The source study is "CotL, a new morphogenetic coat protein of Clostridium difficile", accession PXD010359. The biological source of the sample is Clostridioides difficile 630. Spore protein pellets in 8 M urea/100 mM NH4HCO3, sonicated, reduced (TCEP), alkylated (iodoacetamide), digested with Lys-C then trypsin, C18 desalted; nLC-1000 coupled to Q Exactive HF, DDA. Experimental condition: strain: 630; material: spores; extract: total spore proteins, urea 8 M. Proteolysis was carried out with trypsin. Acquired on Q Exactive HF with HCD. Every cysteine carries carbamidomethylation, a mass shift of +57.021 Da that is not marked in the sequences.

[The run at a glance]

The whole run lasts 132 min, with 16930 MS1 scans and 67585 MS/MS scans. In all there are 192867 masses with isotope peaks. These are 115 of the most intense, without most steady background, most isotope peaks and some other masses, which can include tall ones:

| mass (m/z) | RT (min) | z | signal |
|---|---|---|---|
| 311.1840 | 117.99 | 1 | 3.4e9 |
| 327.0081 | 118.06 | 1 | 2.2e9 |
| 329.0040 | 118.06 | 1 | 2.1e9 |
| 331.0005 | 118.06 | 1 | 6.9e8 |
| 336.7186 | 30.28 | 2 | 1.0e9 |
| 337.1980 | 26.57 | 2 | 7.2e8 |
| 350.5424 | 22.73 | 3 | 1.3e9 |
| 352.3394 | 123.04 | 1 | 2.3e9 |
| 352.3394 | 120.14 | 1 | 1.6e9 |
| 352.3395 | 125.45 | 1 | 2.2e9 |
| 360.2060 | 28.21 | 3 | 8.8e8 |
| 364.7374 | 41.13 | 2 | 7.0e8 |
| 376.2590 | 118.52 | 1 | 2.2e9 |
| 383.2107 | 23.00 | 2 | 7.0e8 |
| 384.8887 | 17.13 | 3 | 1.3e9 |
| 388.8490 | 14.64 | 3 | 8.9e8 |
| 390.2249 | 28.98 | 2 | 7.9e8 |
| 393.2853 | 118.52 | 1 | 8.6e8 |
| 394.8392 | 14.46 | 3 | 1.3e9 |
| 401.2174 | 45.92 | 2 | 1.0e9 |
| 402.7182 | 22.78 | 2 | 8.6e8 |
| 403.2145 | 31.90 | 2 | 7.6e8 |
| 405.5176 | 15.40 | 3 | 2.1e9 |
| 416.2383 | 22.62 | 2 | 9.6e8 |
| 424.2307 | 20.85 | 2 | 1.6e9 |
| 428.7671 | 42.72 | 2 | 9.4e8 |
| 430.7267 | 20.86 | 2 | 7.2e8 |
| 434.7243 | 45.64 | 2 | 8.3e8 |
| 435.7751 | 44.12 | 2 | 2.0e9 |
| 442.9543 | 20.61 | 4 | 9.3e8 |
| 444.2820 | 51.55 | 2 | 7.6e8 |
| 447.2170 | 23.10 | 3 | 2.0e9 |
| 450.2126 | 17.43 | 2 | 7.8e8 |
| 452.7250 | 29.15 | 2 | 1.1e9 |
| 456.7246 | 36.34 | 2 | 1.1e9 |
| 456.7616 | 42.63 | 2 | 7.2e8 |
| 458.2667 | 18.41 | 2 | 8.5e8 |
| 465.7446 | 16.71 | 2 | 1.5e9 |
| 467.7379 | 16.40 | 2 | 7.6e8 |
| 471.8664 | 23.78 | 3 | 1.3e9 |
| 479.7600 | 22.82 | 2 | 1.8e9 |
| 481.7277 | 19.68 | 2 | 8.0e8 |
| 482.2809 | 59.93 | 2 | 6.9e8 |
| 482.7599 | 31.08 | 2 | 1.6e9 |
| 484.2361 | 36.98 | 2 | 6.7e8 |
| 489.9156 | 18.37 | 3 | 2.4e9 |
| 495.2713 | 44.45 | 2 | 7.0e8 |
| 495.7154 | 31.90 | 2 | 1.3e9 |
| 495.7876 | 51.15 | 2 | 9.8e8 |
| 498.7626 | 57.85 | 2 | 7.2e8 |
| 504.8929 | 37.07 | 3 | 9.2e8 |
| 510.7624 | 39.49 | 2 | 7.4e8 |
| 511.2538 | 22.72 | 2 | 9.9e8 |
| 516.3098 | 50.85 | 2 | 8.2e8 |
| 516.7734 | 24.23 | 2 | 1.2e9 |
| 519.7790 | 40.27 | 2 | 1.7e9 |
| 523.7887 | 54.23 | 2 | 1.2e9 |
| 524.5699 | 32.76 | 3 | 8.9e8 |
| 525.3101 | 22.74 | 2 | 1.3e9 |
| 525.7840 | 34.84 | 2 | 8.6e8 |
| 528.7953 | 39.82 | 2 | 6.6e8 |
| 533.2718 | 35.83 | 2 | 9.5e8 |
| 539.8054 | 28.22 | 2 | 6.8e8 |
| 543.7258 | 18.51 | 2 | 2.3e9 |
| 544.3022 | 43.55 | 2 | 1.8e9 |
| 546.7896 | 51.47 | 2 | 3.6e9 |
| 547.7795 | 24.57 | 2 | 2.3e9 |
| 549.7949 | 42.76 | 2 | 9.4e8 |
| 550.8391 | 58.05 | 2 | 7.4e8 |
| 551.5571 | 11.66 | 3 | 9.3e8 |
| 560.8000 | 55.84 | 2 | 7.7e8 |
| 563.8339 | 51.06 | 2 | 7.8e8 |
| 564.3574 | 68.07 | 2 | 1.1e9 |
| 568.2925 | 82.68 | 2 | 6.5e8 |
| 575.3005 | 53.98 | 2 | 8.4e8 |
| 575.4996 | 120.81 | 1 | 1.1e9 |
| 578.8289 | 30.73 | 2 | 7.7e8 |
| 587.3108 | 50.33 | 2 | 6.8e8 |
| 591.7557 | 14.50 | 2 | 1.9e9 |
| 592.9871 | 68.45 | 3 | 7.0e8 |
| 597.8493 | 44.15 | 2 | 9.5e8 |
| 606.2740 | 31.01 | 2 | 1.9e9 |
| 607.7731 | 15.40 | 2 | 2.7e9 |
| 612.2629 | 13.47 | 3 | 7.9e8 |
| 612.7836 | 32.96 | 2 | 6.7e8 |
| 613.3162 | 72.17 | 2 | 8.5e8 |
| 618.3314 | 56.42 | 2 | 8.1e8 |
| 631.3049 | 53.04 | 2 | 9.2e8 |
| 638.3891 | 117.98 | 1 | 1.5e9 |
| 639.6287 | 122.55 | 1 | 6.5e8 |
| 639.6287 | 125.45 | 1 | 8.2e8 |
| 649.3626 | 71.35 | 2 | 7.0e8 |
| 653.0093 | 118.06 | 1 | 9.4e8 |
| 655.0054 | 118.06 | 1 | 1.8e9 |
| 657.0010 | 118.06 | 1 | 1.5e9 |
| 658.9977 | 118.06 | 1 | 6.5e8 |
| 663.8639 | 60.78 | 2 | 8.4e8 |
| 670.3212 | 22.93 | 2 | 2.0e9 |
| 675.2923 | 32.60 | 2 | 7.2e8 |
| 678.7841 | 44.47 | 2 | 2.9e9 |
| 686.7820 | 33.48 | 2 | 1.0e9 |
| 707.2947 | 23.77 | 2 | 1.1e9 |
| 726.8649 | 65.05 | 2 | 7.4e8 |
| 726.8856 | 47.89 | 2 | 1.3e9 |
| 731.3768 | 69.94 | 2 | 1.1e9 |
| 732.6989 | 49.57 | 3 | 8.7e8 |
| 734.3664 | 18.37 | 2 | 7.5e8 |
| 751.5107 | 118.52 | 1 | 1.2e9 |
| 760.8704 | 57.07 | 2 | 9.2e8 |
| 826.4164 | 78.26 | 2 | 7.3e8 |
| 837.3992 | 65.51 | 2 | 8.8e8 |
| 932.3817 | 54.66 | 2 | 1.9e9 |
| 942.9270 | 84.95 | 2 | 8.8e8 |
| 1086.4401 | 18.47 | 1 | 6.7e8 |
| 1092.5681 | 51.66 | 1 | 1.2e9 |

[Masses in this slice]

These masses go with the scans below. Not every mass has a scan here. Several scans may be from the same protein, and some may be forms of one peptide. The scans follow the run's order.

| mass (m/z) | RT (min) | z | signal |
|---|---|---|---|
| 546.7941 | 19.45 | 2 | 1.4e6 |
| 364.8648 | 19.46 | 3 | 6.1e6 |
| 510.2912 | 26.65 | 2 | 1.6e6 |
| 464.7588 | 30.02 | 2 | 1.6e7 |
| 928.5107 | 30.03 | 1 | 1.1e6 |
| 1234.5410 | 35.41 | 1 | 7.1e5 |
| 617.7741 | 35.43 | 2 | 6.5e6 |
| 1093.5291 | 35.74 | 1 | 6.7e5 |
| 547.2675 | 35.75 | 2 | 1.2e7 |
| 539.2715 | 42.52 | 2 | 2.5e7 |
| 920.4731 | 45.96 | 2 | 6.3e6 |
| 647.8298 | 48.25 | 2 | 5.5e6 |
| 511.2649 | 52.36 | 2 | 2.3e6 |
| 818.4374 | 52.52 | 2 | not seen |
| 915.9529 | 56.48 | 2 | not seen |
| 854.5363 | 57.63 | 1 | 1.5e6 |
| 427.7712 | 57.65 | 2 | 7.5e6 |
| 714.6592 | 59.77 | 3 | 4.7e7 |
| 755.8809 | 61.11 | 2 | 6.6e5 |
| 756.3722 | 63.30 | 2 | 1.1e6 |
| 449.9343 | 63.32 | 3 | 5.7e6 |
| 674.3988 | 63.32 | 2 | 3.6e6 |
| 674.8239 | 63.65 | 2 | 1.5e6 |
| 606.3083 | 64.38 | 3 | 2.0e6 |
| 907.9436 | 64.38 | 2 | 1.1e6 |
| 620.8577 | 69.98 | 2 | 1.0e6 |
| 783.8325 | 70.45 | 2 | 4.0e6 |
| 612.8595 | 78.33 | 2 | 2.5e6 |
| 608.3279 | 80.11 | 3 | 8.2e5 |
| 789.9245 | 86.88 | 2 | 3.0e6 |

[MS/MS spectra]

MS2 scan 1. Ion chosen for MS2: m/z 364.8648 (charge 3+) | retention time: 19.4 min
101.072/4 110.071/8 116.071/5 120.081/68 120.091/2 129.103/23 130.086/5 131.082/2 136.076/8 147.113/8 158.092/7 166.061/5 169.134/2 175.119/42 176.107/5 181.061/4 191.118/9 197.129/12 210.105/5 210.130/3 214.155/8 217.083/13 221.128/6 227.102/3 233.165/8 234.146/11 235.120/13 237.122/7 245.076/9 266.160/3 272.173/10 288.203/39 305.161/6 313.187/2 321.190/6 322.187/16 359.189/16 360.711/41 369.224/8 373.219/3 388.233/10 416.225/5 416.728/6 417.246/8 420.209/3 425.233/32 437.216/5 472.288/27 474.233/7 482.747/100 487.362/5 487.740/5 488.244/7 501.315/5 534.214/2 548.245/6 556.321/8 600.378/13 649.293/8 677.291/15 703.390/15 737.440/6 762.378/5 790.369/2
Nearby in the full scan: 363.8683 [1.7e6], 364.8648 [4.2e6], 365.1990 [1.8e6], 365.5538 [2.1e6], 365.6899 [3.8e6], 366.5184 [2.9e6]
Suggested sequence: KDEFREIR
Assignment confidence: 0.98
Peaks accounted for: 120.081 = immonium F; 158.092 = y1-NH3; 175.119 = y1; 217.083 = internal DE-CO; 227.102 = b2-NH3; 245.076 = internal DE; 288.203 = y2; 359.189 = parent-NH3³⁺; 360.711 = y5²⁺; 416.225 = y6-H2O²⁺; 417.246 = y3; 425.233 = y6²⁺; 474.233 = y7-NH3²⁺; 482.747 = y7²⁺; 548.245 = internal DEFR; 556.321 = y4-NH3; 703.390 = y5-NH3

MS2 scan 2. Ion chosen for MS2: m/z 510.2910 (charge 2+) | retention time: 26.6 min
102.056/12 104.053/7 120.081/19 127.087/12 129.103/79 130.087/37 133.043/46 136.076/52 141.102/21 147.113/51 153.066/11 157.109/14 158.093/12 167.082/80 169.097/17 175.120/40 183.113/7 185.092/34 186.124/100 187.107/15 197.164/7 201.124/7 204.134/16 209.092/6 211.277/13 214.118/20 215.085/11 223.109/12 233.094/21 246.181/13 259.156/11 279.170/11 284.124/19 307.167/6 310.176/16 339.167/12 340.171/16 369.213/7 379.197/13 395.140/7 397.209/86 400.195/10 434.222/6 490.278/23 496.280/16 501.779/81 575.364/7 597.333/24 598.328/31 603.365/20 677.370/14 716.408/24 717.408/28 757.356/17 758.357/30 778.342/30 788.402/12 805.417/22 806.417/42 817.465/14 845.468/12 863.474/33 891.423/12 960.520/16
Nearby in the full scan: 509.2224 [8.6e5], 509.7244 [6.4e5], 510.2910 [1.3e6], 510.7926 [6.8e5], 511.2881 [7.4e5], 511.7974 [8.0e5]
Suggested sequence: RFSVINQR
Assignment confidence: 0.99
Peaks accounted for: 120.081 = immonium F; 157.109 = y1-H2O; 158.093 = y1-NH3; 175.120 = y1; 400.195 = y3-NH3; 490.278 = b4; 501.779 = parent-NH3²⁺; 603.365 = b5; 716.408 = y6; 717.408 = b6; 845.468 = b7; 863.474 = y7

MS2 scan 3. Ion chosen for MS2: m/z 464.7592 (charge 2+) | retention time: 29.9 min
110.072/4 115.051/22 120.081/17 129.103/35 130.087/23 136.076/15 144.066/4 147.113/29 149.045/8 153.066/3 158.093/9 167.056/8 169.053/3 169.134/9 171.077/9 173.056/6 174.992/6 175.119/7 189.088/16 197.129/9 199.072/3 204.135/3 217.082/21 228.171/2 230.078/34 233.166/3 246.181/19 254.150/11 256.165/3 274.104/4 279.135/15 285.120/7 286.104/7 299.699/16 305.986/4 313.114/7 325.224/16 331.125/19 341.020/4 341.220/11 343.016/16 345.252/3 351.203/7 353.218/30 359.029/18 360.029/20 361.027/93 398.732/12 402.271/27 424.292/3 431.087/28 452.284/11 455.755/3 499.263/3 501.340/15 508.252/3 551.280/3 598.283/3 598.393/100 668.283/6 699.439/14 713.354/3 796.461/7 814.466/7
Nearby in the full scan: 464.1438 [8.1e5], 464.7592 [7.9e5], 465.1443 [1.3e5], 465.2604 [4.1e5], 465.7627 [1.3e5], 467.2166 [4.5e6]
Suggested sequence: GGDTPVGVVK
Assignment confidence: 0.99
Peaks accounted for: 115.051 = b2; 129.103 = y1-H2O; 130.087 = y1-NH3; 147.113 = y1; 169.134 = internal PV-CO; 173.056 = internal GD; 189.088 = internal DT-CO; 197.129 = internal PV; 199.072 = internal DT-H2O; 217.082 = internal DT; 228.171 = y2-H2O; 230.078 = b3; 246.181 = y2; 254.150 = internal PVG; 256.165 = internal VGV; 274.104 = internal GDT; 299.699 = y6²⁺; 313.114 = b4-H2O; 331.125 = b4; 341.220 = y7-H2O²⁺; 345.252 = y3; 353.218 = internal PVGV; 398.732 = y8-H2O²⁺; 402.271 = y4; 452.284 = internal PVGVV; 455.755 = parent-H2O²⁺; 501.340 = y5; 598.393 = y6; 699.439 = y7; 796.461 = y8-H2O; 814.466 = y8

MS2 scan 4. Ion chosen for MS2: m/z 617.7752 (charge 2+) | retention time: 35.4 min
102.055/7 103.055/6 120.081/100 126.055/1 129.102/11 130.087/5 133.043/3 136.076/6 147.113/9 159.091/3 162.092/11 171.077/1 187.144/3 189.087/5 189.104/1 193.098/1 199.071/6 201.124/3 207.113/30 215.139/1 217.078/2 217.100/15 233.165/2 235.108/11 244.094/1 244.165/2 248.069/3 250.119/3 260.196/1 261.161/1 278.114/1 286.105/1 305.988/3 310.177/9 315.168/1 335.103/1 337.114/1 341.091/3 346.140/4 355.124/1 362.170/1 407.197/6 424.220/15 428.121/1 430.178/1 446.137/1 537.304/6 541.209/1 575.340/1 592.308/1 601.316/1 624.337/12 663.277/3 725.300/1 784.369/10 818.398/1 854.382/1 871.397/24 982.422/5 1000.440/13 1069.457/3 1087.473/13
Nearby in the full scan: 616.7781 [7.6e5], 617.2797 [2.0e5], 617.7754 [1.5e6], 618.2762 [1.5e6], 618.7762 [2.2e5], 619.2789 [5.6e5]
Suggested sequence: FSESCSLNYK
Assignment confidence: 0.99
Peaks accounted for: 102.055 = immonium E; 120.081 = immonium F; 129.102 = y1-H2O; 130.087 = y1-NH3; 133.043 = immonium C(cam); 136.076 = immonium Y; 147.113 = y1; 201.124 = internal SL; 207.113 = a2; 217.100 = b2-H2O; 235.108 = b2; 248.069 = internal SC; 250.119 = internal NY-CO; 278.114 = internal NY; 310.177 = y2; 315.168 = internal SLN; 335.103 = internal SCS; 346.140 = b3-H2O; 407.197 = y3-NH3; 424.220 = y3; 537.304 = y4; 624.337 = y5; 784.369 = y6; 871.397 = y7; 1000.440 = y8; 1069.457 = y9-H2O; 1087.473 = y9

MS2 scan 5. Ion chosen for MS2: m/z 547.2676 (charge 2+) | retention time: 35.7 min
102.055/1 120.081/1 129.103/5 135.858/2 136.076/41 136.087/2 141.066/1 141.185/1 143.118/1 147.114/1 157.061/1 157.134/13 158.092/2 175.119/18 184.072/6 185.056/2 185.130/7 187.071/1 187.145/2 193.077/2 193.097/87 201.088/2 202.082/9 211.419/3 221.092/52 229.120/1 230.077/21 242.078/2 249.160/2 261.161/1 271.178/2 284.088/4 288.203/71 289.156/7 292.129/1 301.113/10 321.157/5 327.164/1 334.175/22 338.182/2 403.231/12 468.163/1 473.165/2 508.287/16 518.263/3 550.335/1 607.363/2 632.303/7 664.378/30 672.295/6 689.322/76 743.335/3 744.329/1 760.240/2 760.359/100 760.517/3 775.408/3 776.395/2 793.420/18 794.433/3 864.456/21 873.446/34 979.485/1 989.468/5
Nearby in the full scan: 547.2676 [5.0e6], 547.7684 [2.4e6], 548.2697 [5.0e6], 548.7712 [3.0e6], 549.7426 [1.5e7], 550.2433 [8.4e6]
Suggested sequence: GYLAGNDDIR
Assignment confidence: 0.99
Peaks accounted for: 136.076 = immonium Y; 157.134 = internal LA-CO; 158.092 = y1-NH3; 175.119 = y1; 185.130 = internal LA; 193.097 = a2; 202.082 = internal ND-CO; 221.092 = b2; 229.120 = internal DI; 230.077 = internal ND; 271.178 = y2-NH3; 288.203 = y2; 334.175 = b3; 403.231 = y3; 518.263 = y4; 632.303 = y5; 672.295 = y6-NH3; 689.322 = y6; 743.335 = y7-NH3; 760.359 = y7; 873.446 = y8

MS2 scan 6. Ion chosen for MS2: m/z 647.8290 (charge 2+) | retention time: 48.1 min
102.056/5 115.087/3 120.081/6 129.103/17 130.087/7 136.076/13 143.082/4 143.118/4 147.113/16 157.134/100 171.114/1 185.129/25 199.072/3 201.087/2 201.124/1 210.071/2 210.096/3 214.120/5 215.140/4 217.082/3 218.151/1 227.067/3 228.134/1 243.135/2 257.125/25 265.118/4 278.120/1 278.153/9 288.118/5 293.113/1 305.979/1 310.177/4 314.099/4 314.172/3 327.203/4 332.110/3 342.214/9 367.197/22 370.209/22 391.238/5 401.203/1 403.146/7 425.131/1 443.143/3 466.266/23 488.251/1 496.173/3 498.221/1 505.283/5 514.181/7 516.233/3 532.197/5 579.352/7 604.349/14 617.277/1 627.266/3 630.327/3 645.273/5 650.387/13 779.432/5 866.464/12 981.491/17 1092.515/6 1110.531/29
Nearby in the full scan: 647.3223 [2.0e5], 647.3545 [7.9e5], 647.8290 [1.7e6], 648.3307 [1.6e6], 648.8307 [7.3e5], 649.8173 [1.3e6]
Suggested sequence: AIEDSEAIVGYK
Assignment confidence: 0.99
Peaks accounted for: 102.056 = immonium E; 129.103 = y1-H2O; 130.087 = y1-NH3; 136.076 = immonium Y; 147.113 = y1; 157.134 = a2; 185.129 = b2; 199.072 = internal SE-H2O; 201.087 = internal EA; 215.140 = internal IE-CO; 217.082 = internal SE; 243.135 = internal IE; 288.118 = internal SEA; 310.177 = y2; 314.099 = internal EDS-H2O; 314.172 = b3; 332.110 = internal EDS; 367.197 = y3; 401.203 = internal SEAI; 403.146 = internal DSEA; 466.266 = y4; 498.221 = b5-H2O; 516.233 = b5; 579.352 = y5; 617.277 = a6; 627.266 = b6-H2O; 645.273 = b6; 650.387 = y6; 779.432 = y7; 866.464 = y8; 981.491 = y9; 1092.515 = y10-H2O; 1110.531 = y10

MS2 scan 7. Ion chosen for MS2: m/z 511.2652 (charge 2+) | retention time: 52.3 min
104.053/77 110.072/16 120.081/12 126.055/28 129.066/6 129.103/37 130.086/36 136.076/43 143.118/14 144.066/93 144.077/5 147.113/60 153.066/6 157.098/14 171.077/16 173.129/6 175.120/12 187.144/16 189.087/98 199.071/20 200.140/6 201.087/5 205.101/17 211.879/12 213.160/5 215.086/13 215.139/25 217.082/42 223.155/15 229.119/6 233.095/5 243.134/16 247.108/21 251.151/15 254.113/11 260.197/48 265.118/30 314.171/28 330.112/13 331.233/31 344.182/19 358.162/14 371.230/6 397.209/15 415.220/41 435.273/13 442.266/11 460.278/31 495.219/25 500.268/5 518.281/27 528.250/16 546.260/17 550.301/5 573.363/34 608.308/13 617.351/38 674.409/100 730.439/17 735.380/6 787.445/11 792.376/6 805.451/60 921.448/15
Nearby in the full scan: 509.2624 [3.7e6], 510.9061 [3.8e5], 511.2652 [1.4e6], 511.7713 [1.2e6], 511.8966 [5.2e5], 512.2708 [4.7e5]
Suggested sequence: DTMTLEAIK
Assignment confidence: 0.99
Peaks accounted for: 104.053 = immonium M; 129.103 = y1-H2O; 130.086 = y1-NH3; 147.113 = y1; 187.144 = internal TL-CO; 189.087 = a2; 199.071 = b2-H2O; 201.087 = internal EA; 205.101 = internal TM-CO; 215.086 = internal TM-H2O; 215.139 = internal TL; 217.082 = b2; 233.095 = internal TM; 243.134 = internal LE; 260.197 = y2; 314.171 = internal LEA; 330.112 = b3-H2O; 331.233 = y3; 344.182 = internal TLE; 415.220 = internal TLEA; 442.266 = y4-H2O; 460.278 = y4; 573.363 = y5; 674.409 = y6; 787.445 = y7-H2O; 805.451 = y7

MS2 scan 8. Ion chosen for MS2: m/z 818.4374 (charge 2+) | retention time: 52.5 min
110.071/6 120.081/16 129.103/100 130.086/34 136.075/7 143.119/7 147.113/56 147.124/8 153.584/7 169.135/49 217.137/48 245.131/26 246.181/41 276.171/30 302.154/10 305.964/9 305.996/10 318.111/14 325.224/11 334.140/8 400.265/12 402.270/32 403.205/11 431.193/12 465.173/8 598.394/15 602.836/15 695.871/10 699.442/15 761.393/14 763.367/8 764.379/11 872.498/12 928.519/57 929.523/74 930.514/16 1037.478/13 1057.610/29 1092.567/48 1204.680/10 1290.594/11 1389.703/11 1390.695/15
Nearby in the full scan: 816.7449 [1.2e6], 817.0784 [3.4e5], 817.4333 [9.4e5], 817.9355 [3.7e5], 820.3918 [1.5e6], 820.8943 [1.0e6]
Suggested sequence: IMGEFKGGDTPVGVVK selected as M+2
Assignment confidence: 0.99
Peaks accounted for: 120.081 = immonium F; 129.103 = y1-H2O; 130.086 = y1-NH3; 147.113 = y1; 217.137 = a2; 245.131 = b2; 246.181 = y2; 302.154 = b3; 318.111 = internal MGE; 334.140 = internal GEF; 402.270 = y4; 403.205 = a4; 431.193 = b4; 598.394 = y6; 699.442 = y7; 763.367 = b7; 928.519 = y10; 929.523 = y10 M+1

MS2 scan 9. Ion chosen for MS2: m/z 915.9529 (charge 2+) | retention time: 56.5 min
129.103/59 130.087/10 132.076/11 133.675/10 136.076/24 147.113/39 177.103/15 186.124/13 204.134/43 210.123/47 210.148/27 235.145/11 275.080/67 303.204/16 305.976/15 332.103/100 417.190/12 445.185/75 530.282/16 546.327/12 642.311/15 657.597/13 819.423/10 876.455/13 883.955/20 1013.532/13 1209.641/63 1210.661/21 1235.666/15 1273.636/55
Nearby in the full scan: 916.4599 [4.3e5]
Suggested sequence: NCGLLPYHGIM[Oxidation]AANVGK
Assignment confidence: 0.99
Peaks accounted for: 129.103 = y1-H2O; 130.087 = y1-NH3; 136.076 = immonium Y; 147.113 = y1; 186.124 = y2-H2O; 204.134 = y2; 275.080 = b2; 303.204 = y3; 332.103 = b3; 417.190 = a4; 445.185 = b4; 876.455 = y9; 883.955 = parent-CH4SO²⁺; 1013.532 = y10; 1209.641 = y12-CH4SO; 1273.636 = y12

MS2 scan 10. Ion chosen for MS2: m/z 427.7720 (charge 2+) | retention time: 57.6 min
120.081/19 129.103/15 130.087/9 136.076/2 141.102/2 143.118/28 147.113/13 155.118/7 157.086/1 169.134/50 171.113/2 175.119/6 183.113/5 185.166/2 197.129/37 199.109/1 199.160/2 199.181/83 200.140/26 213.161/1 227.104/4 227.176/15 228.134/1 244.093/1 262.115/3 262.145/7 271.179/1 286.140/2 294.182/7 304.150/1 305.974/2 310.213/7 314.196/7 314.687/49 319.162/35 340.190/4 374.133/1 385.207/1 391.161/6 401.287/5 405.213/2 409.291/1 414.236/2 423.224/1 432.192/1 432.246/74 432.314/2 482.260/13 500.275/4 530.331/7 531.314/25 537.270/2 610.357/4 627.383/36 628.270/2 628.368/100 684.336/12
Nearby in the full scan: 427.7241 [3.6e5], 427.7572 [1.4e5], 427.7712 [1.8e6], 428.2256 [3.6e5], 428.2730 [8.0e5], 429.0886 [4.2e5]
Suggested sequence: LLPVIGDK
Assignment confidence: 0.99
Peaks accounted for: 129.103 = y1-H2O; 130.087 = y1-NH3; 143.118 = internal IG-CO; 147.113 = y1; 169.134 = internal PV-CO; 171.113 = internal IG; 185.166 = internal VI-CO; 197.129 = internal PV; 199.181 = a2; 213.161 = internal VI; 227.176 = b2; 286.140 = internal IGD; 310.213 = internal LPV; 314.687 = y6²⁺; 319.162 = y3; 385.207 = internal VIGD; 414.236 = y4-H2O; 432.246 = y4; 482.260 = internal PVIGD; 531.314 = y5; 610.357 = y6-H2O; 628.368 = y6

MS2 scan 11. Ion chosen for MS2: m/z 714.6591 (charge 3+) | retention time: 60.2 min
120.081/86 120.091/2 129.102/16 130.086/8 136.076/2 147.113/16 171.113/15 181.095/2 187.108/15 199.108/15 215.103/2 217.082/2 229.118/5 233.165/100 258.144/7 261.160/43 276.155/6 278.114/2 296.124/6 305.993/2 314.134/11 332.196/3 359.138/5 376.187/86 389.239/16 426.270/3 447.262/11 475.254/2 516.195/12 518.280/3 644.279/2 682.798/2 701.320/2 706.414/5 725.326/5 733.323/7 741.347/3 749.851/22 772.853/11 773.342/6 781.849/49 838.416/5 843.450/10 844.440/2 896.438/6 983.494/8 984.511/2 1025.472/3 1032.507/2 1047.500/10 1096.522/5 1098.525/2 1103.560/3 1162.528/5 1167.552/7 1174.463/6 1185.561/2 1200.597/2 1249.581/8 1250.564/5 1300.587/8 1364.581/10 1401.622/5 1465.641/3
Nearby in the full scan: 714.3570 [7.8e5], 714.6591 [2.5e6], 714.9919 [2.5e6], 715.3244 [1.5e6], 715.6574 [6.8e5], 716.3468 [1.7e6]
Suggested sequence: unidentified

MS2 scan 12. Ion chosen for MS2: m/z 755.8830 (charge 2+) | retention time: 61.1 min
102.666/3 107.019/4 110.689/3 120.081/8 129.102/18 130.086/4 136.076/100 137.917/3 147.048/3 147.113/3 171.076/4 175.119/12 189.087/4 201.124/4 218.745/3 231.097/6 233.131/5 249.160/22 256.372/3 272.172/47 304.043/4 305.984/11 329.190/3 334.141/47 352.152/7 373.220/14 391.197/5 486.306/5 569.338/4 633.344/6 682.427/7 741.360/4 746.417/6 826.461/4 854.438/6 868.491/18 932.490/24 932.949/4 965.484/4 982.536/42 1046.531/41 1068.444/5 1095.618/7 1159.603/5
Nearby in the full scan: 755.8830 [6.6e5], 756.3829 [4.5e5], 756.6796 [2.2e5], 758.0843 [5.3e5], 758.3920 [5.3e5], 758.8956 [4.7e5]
Suggested sequence: STYINGELM[Oxidation]ITPR
Assignment confidence: 0.99
Peaks accounted for: 136.076 = immonium Y; 171.076 = b2-H2O; 175.119 = y1; 189.087 = b2; 272.172 = y2; 334.141 = b3-H2O; 352.152 = b3; 373.220 = y3; 391.197 = internal YIN; 486.306 = y4; 569.338 = y5-CH4SO; 633.344 = y5; 682.427 = y6-CH4SO; 746.417 = y6; 868.491 = y8-CH4SO; 932.490 = y8; 982.536 = y9-CH4SO; 1046.531 = y9; 1095.618 = y10-CH4SO; 1159.603 = y10

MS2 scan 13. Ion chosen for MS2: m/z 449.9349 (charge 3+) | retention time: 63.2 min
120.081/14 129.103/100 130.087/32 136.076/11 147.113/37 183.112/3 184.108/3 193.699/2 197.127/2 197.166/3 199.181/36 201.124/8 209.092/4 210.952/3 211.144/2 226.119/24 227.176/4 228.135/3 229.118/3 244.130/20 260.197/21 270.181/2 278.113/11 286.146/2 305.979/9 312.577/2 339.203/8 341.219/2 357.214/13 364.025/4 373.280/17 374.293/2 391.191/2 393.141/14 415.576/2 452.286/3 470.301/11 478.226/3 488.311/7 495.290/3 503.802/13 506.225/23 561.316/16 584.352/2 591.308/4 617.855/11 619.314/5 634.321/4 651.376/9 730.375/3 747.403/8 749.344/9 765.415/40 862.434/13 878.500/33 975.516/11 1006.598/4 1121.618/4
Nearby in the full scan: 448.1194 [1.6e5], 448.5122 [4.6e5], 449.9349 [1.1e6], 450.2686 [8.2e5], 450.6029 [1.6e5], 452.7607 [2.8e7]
Suggested sequence: ILDKINYDIIK
Assignment confidence: 0.99
Peaks accounted for: 129.103 = y1-H2O; 130.087 = y1-NH3; 136.076 = immonium Y; 147.113 = y1; 199.181 = a2; 201.124 = internal LD-CO; 227.176 = b2; 228.135 = internal IN; 229.118 = internal LD; 244.130 = internal DK; 260.197 = y2; 278.113 = internal NY; 357.214 = internal LDK; 373.280 = y3; 393.141 = internal NYD; 452.286 = b4-H2O; 470.301 = b4; 488.311 = y4; 495.290 = y8-NH3²⁺; 503.802 = y8²⁺; 506.225 = internal INYD; 561.316 = y9²⁺; 617.855 = y10²⁺; 651.376 = y5; 747.403 = y6-H2O; 765.415 = y6; 878.500 = y7; 975.516 = b8; 1006.598 = y8; 1121.618 = y9

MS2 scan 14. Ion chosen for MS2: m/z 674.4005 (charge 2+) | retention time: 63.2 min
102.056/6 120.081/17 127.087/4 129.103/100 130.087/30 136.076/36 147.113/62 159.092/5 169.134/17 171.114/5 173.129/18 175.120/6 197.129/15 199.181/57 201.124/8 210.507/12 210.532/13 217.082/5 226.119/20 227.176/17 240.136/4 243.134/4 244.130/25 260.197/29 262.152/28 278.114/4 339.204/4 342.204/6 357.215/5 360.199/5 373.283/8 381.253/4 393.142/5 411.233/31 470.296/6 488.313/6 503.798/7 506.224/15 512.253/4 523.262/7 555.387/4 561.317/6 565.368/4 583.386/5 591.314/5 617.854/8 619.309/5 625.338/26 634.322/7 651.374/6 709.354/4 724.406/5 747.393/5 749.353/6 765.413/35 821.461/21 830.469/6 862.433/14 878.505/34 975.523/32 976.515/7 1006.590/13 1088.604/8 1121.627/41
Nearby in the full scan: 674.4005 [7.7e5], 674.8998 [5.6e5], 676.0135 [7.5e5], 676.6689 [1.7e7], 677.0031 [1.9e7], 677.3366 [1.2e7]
The same neutral mass as scan 13, at another charge and at about the same time. The peaks in common include that scan's y5, y6, y7, y8, y8²⁺, y9, y9²⁺ and y10²⁺.
Suggested sequence: ILDKINYDIIK
Assignment confidence: 0.99
Peaks accounted for: 129.103 = y1-H2O; 130.087 = y1-NH3; 136.076 = immonium Y; 147.113 = y1; 199.181 = a2; 227.176 = b2; 244.130 = internal DK; 260.197 = y2; 278.114 = internal NY; 342.204 = b3; 357.215 = internal LDK; 373.283 = y3; 393.142 = internal NYD; 470.296 = b4; 488.313 = y4; 503.798 = y8²⁺; 506.224 = internal INYD; 555.387 = a5; 561.317 = y9²⁺; 565.368 = b5-H2O; 583.386 = b5; 617.854 = y10²⁺; 651.374 = y5; 747.393 = y6-H2O; 765.413 = y6; 878.505 = y7; 975.523 = b8; 1006.590 = y8; 1088.604 = b9; 1121.627 = y9

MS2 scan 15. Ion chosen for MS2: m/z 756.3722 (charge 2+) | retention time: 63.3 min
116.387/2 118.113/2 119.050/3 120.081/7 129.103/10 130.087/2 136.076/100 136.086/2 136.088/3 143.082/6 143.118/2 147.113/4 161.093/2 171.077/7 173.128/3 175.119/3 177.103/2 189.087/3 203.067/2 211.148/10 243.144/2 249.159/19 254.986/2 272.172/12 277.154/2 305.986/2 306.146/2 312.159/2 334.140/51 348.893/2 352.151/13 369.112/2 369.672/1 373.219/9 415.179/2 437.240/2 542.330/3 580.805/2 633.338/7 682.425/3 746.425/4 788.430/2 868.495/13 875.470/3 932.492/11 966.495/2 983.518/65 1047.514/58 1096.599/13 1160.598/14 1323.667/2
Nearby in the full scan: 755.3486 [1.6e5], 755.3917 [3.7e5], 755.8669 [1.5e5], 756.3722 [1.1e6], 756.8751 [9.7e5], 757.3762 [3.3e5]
Suggested sequence: STYIDGELM[Oxidation]ITPR
Assignment confidence: 0.99
Peaks accounted for: 136.076 = immonium Y; 161.093 = a2; 171.077 = b2-H2O; 175.119 = y1; 189.087 = b2; 249.159 = internal YI-CO; 272.172 = y2; 277.154 = internal YI; 334.140 = b3-H2O; 352.151 = b3; 373.219 = y3; 580.805 = y10²⁺; 633.338 = y5; 682.425 = y6-CH4SO; 746.425 = y6; 868.495 = y8-CH4SO; 875.470 = y7; 932.492 = y8; 983.518 = y9-CH4SO; 1047.514 = y9; 1096.599 = y10-CH4SO; 1160.598 = y10; 1323.667 = y11

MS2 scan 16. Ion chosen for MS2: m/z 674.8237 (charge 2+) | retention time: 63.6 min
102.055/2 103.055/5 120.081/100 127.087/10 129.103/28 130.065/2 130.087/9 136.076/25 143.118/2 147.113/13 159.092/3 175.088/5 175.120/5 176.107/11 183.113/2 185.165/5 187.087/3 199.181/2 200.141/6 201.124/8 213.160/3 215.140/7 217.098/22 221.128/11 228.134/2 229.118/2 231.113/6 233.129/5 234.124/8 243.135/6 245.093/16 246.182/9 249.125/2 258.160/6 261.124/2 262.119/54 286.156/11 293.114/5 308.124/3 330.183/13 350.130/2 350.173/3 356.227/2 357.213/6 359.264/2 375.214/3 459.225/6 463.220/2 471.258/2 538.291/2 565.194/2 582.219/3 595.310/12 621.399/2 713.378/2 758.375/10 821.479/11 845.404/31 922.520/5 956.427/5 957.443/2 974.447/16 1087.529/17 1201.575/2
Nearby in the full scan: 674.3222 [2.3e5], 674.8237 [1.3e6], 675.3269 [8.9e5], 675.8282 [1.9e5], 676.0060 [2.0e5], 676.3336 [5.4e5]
Suggested sequence: FNLESYGYEVK
Assignment confidence: 0.99
Peaks accounted for: 102.055 = immonium E; 120.081 = immonium F; 129.103 = y1-H2O; 130.087 = y1-NH3; 136.076 = immonium Y; 147.113 = y1; 200.141 = internal NL-CO; 201.124 = internal EV-CO; 215.140 = internal LE-CO; 228.134 = internal NL; 229.118 = internal EV; 234.124 = a2; 243.135 = internal LE; 245.093 = b2-NH3; 246.182 = y2; 262.119 = b2; 293.114 = internal YE; 308.124 = internal SYG; 357.213 = y3-H2O; 538.291 = y4; 595.310 = y5; 758.375 = y6; 845.404 = y7; 974.447 = y8; 1087.529 = y9; 1201.575 = y10

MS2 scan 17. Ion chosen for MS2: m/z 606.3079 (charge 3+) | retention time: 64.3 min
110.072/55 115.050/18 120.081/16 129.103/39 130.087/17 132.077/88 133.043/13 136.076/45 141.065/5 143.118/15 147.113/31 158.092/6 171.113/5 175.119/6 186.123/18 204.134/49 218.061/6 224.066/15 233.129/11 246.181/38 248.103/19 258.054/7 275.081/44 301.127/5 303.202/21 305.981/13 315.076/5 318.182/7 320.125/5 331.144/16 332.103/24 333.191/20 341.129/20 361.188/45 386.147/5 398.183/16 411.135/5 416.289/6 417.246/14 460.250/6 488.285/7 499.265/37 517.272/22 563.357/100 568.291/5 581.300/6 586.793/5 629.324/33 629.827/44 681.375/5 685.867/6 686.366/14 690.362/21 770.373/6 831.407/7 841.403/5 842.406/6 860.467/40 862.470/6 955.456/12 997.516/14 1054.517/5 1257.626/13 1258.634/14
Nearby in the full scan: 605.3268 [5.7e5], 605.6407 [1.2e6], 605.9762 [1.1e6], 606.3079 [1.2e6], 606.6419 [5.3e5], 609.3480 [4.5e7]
Suggested sequence: NCGLLPYHGIMAANVGK selected as M+2
Assignment confidence: 0.99
Peaks accounted for: 110.072 = immonium H; 129.103 = y1-H2O; 130.087 = y1-NH3; 133.043 = immonium C(cam); 136.076 = immonium Y; 143.118 = internal GL-CO; 147.113 = y1; 171.113 = internal GL; 186.123 = y2-H2O; 204.134 = y2; 218.061 = internal CG; 258.054 = b2-NH3; 275.081 = b2; 303.202 = y3; 315.076 = b3-NH3; 331.144 = internal CGL; 332.103 = b3; 398.183 = internal PYH; 417.246 = y4; 488.285 = y5; 499.265 = y10²⁺; 568.291 = internal PYHGI; 629.324 = y12²⁺; 629.827 = y12²⁺ M+1; 685.867 = y13²⁺; 686.366 = y13²⁺ M+1; 690.362 = y7; 860.467 = y9; 955.456 = b8; 997.516 = y10

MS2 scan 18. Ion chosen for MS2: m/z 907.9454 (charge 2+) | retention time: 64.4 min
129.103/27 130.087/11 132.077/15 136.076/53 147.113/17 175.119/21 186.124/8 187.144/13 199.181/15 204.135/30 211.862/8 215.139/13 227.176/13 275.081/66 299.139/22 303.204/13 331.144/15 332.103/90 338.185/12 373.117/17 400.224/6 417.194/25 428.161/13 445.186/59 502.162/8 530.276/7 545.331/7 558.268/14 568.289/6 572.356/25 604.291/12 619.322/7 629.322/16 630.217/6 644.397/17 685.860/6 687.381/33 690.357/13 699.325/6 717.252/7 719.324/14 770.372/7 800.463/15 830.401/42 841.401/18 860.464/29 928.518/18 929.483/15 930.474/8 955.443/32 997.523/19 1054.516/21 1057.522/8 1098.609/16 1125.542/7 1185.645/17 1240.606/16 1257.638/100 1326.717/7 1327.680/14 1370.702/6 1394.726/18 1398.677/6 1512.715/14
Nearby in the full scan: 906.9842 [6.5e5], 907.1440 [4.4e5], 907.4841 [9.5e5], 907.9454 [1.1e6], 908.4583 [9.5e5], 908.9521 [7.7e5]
Against scan 9, the neutral mass is about 16.02 Da lighter. The peaks in common include scan 9's b2, b3, b4, y1, y2 and y3. Shifted by that mass: scan 9's y10 to 997.523, y12 to 1257.638.
Suggested sequence: NCGLLPYHGIMAANVGK
Assignment confidence: 0.90
Peaks accounted for: 129.103 = y1-H2O; 130.087 = y1-NH3; 136.076 = immonium Y; 147.113 = y1; 186.124 = y2-H2O; 199.181 = internal LL-CO; 204.135 = y2; 227.176 = internal LL; 275.081 = b2; 303.204 = y3; 331.144 = internal CGL; 332.103 = b3; 400.224 = y4-NH3; 417.194 = a4; 428.161 = b4-NH3; 445.186 = b4; 530.276 = a5; 558.268 = b5; 568.289 = internal PYHGI; 629.322 = y12²⁺; 685.860 = y13²⁺; 690.357 = y7; 699.325 = internal PYHGIM; 860.464 = y9; 955.443 = b8; 997.523 = y10; 1125.542 = b10; 1240.606 = y12-NH3; 1257.638 = y12; 1370.702 = y13; 1398.677 = b13; 1512.715 = b14

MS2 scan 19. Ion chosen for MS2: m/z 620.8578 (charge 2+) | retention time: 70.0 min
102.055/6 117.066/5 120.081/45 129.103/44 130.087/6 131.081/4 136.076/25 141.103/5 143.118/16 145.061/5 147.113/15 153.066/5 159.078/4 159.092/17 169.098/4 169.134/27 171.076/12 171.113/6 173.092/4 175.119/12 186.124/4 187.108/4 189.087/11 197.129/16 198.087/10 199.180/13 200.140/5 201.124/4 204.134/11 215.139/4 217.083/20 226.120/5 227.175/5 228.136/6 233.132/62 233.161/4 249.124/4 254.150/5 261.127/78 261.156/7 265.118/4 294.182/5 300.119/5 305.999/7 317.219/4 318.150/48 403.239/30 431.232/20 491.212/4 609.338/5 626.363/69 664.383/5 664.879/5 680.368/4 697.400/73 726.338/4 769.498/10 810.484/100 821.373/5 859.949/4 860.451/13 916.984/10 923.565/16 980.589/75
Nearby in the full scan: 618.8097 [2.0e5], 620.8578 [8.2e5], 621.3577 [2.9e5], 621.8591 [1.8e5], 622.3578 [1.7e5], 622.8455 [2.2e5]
Suggested sequence: M[Oxidation]LGIIAPSGPLR
Assignment confidence: 0.99
Peaks accounted for: 117.066 = internal SG-CO; 141.103 = internal AP-CO; 143.118 = internal LG-CO; 145.061 = internal SG; 169.098 = internal AP; 171.113 = internal LG; 175.119 = y1; 197.129 = b2-CH4SO; 199.180 = internal II-CO; 227.175 = internal II; 233.132 = a2; 254.150 = b3-CH4SO; 261.127 = b2; 318.150 = b3; 403.239 = a4; 431.232 = b4; 609.338 = y6-NH3; 626.363 = y6; 680.368 = y7-NH3; 697.400 = y7; 810.484 = y8; 923.565 = y9; 980.589 = y10

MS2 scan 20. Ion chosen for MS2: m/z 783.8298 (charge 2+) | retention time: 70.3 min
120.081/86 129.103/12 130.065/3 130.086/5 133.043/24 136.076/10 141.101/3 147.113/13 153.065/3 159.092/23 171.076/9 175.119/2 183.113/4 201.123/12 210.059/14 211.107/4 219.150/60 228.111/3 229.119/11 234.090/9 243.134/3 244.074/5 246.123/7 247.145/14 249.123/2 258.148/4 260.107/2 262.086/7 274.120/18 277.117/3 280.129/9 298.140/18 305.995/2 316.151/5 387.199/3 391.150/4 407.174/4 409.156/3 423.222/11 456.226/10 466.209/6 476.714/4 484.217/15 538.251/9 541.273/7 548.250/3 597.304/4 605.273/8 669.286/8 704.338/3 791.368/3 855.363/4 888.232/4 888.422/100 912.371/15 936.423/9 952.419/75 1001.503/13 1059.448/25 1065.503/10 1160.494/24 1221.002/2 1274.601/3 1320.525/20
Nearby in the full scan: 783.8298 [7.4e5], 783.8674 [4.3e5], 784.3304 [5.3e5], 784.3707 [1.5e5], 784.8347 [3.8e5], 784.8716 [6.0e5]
Suggested sequence: FVCTFENMDFEK
Assignment confidence: 0.99
Peaks accounted for: 120.081 = immonium F; 129.103 = y1-H2O; 130.086 = y1-NH3; 133.043 = immonium C(cam); 147.113 = y1; 219.150 = a2; 247.145 = b2; 258.148 = y2-H2O; 407.174 = b3; 409.156 = internal CTF; 423.222 = y3; 538.251 = y4; 669.286 = y5; 912.371 = y7; 1059.448 = y8; 1160.494 = y9; 1320.525 = y10

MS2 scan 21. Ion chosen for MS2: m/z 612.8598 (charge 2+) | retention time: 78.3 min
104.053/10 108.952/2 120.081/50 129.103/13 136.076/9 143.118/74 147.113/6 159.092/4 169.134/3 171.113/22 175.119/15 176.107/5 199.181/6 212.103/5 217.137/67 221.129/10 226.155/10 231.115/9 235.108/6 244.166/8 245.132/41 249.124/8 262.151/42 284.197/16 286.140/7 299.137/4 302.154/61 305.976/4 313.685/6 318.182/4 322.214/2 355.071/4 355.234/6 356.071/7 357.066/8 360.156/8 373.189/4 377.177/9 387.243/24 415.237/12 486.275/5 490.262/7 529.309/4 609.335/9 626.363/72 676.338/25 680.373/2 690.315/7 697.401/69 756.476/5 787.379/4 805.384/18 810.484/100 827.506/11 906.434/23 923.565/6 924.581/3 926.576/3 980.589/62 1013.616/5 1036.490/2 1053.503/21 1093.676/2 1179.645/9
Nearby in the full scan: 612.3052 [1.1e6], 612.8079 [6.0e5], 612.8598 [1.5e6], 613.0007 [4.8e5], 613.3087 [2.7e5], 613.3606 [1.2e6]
Compared with scan 19, this peptide measures about 16.00 Da lighter. Shared peaks include that scan's y1, y6, y7, y8, y9 and y10. Moved by the same mass: that scan's b2 to 245.132, b3 to 302.154, b4 to 415.237.
Suggested sequence: MLGIIAPSGPLR
Assignment confidence: 0.99
Peaks accounted for: 104.053 = immonium M; 175.119 = y1; 217.137 = a2; 245.132 = b2; 284.197 = internal LGI; 302.154 = b3; 313.685 = y6²⁺; 355.234 = internal GIIA; 387.243 = a4; 415.237 = b4; 529.309 = y5; 609.335 = y6-NH3; 626.363 = y6; 680.373 = y7-NH3; 697.401 = y7; 810.484 = y8; 923.565 = y9; 980.589 = y10; 1093.676 = y11
Likely interfering peptide: AVFTEWLDSR/2 at m/z 612.31, with 171.113 = b2; 262.151 = y2; 318.182 = b3; 377.177 = y3; 490.262 = y4; 676.338 = y5; 805.384 = y6; 906.434 = y7; 1053.503 = y8

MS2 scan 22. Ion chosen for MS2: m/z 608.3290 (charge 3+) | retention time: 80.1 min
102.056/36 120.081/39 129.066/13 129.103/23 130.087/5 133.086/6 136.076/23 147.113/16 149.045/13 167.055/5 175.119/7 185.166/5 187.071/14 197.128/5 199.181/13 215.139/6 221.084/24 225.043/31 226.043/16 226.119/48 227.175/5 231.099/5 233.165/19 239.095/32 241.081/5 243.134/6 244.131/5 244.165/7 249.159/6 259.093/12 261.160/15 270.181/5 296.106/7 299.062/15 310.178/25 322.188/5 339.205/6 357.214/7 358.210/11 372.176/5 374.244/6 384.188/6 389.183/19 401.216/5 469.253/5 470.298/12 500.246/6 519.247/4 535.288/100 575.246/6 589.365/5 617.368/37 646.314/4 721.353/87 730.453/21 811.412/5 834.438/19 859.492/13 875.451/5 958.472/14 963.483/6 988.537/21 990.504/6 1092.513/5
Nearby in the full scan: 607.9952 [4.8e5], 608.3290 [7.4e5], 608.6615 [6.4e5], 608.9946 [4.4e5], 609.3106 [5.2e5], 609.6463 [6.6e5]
Suggested sequence: DKILFIEEIGEPQYK selected as M+1
Assignment confidence: 0.99
Peaks accounted for: 102.056 = immonium E; 120.081 = immonium F; 129.103 = y1-H2O; 130.087 = y1-NH3; 136.076 = immonium Y; 147.113 = y1; 187.071 = internal GE; 199.181 = internal IL-CO; 215.139 = internal IE-CO; 226.119 = b2-H2O; 227.175 = internal IL; 231.099 = internal EE-CO; 233.165 = internal LF-CO; 241.081 = internal EE-H2O; 243.134 = internal IE; 244.131 = b2; 259.093 = internal EE; 261.160 = internal LF; 310.178 = y2; 339.205 = b3-H2O; 357.214 = b3; 372.176 = internal IEE; 374.244 = internal ILF; 389.183 = internal PQY; 470.298 = b4; 519.247 = internal FIEE; 535.288 = y4; 617.368 = b5; 646.314 = y5-H2O; 721.353 = y6; 730.453 = b6; 834.438 = y7; 859.492 = b7; 963.483 = y8; 988.537 = b8; 1092.513 = y9

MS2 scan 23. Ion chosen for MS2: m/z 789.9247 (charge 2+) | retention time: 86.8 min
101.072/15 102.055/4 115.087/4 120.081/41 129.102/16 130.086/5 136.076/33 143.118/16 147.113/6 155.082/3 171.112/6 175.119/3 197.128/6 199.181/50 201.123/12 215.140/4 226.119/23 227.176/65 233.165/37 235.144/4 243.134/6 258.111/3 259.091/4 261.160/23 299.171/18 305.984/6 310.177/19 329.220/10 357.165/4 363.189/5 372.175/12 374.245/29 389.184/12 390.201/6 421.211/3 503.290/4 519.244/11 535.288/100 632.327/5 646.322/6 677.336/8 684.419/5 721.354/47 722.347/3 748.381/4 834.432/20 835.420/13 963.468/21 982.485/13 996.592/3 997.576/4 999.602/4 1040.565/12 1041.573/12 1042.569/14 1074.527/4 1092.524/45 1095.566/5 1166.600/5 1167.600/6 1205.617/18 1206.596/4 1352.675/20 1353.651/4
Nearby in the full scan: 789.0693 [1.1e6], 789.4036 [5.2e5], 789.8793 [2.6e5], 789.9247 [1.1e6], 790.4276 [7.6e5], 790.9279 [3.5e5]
Suggested sequence: ILFIEEIGEPQYK
Assignment confidence: 0.99
Peaks accounted for: 101.072 = immonium Q; 102.055 = immonium E; 120.081 = immonium F; 129.102 = y1-H2O; 130.086 = y1-NH3; 136.076 = immonium Y; 143.118 = internal IG-CO; 147.113 = y1; 171.112 = internal IG; 199.181 = a2; 215.140 = internal IE-CO; 226.119 = internal PQ; 227.176 = b2; 233.165 = internal LF-CO; 243.134 = internal IE; 259.091 = internal EE; 261.160 = internal LF; 310.177 = y2; 372.175 = internal IEE; 374.245 = b3; 389.184 = internal PQY; 390.201 = internal FIE; 421.211 = y3-NH3; 503.290 = internal LFIE; 519.244 = internal FIEE; 535.288 = y4; 646.322 = y5-H2O; 721.354 = y6; 834.432 = y7; 1092.524 = y9; 1205.617 = y10; 1352.675 = y11

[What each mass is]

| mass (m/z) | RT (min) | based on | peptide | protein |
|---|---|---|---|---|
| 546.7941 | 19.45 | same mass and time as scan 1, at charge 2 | KDEFREIR | Membrane protein (Q186X8) |
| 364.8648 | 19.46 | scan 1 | KDEFREIR | Membrane protein (Q186X8) |
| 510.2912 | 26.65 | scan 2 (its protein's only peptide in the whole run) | RFSVINQR | Cyclic nucleotides-binding protein (Q186B1) (rests on one peptide) |
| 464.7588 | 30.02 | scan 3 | GGDTPVGVVK | cbiH |
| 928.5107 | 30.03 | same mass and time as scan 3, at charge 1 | GGDTPVGVVK | cbiH |
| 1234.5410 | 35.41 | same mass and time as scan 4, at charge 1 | FSESCSLNYK | Muramoyltetrapeptide carboxypeptidase,S66 family (Q18BR8) |
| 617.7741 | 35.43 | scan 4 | FSESCSLNYK | Muramoyltetrapeptide carboxypeptidase,S66 family (Q18BR8) |
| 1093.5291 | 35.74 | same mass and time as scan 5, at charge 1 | GYLAGNDDIR | Muramoyltetrapeptide carboxypeptidase,S66 family (Q18BR8) |
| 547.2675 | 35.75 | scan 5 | GYLAGNDDIR | Muramoyltetrapeptide carboxypeptidase,S66 family (Q18BR8) |
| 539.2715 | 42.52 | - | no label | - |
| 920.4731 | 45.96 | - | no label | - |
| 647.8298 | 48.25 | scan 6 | AIEDSEAIVGYK | cbiH |
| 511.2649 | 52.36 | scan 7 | DTMTLEAIK | cbiH |
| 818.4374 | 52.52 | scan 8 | IMGEFKGGDTPVGVVK selected as M+2 | cbiH |
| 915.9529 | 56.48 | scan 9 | NCGLLPYHGIM[Oxidation]AANVGK | Muramoyltetrapeptide carboxypeptidase,S66 family (Q18BR8) |
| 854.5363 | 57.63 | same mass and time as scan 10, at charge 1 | LLPVIGDK | Membrane protein (Q186X8) |
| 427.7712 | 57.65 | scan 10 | LLPVIGDK | Membrane protein (Q186X8) |
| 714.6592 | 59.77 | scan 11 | no label | - |
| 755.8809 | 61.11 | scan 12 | STYINGELM[Oxidation]ITPR | cbiH |
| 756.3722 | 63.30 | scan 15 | STYIDGELM[Oxidation]ITPR | cbiH (or a close relative) |
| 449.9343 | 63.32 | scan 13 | ILDKINYDIIK | Muramoyltetrapeptide carboxypeptidase,S66 family (Q18BR8) |
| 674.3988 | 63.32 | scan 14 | ILDKINYDIIK | Muramoyltetrapeptide carboxypeptidase,S66 family (Q18BR8) |
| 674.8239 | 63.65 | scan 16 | FNLESYGYEVK | Muramoyltetrapeptide carboxypeptidase,S66 family (Q18BR8) |
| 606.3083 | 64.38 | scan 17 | NCGLLPYHGIMAANVGK selected as M+2 | Muramoyltetrapeptide carboxypeptidase,S66 family (Q18BR8) |
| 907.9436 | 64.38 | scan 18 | NCGLLPYHGIMAANVGK | Muramoyltetrapeptide carboxypeptidase,S66 family (Q18BR8) |
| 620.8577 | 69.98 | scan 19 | M[Oxidation]LGIIAPSGPLR | Muramoyltetrapeptide carboxypeptidase,S66 family (Q18BR8) |
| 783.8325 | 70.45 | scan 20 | FVCTFENMDFEK | cbiH |
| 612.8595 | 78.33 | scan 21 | MLGIIAPSGPLR | Muramoyltetrapeptide carboxypeptidase,S66 family (Q18BR8) |
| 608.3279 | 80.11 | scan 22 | DKILFIEEIGEPQYK selected as M+1 | Muramoyltetrapeptide carboxypeptidase,S66 family (Q18BR8) |
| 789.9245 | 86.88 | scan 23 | ILFIEEIGEPQYK | Muramoyltetrapeptide carboxypeptidase,S66 family (Q18BR8) |

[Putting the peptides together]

- Scans 1 and 10: 2 peptides of Membrane protein (CD630_17680, Q186X8). These scans cover residues 192-199 and 264-271 of its 375 residues.
- Scans 3, 6, 7, 8, 12, 15 and 20: 7 peptides of Cobalt-precorrin-3B C(17)-methyltransferase (Cobalt-precorrin-3 methyltransferase) (Cobalt-precorrin-3 methylase) (cbiH, Q180S0). These scans cover residues 13-33, 176-191, 201-212 and 225-237 of its 241 residues. 1 of the peptides could also come from a close relative.
- Scans 4, 5, 9, 13, 14, 16, 17, 18, 19, 21, 22 and 23: 8 peptides of Muramoyltetrapeptide carboxypeptidase,S66 family (CD630_13990, Q18BR8). These scans cover residues 1-12, 21-51, 79-89, 111-127 and 190-204 of its 287 residues.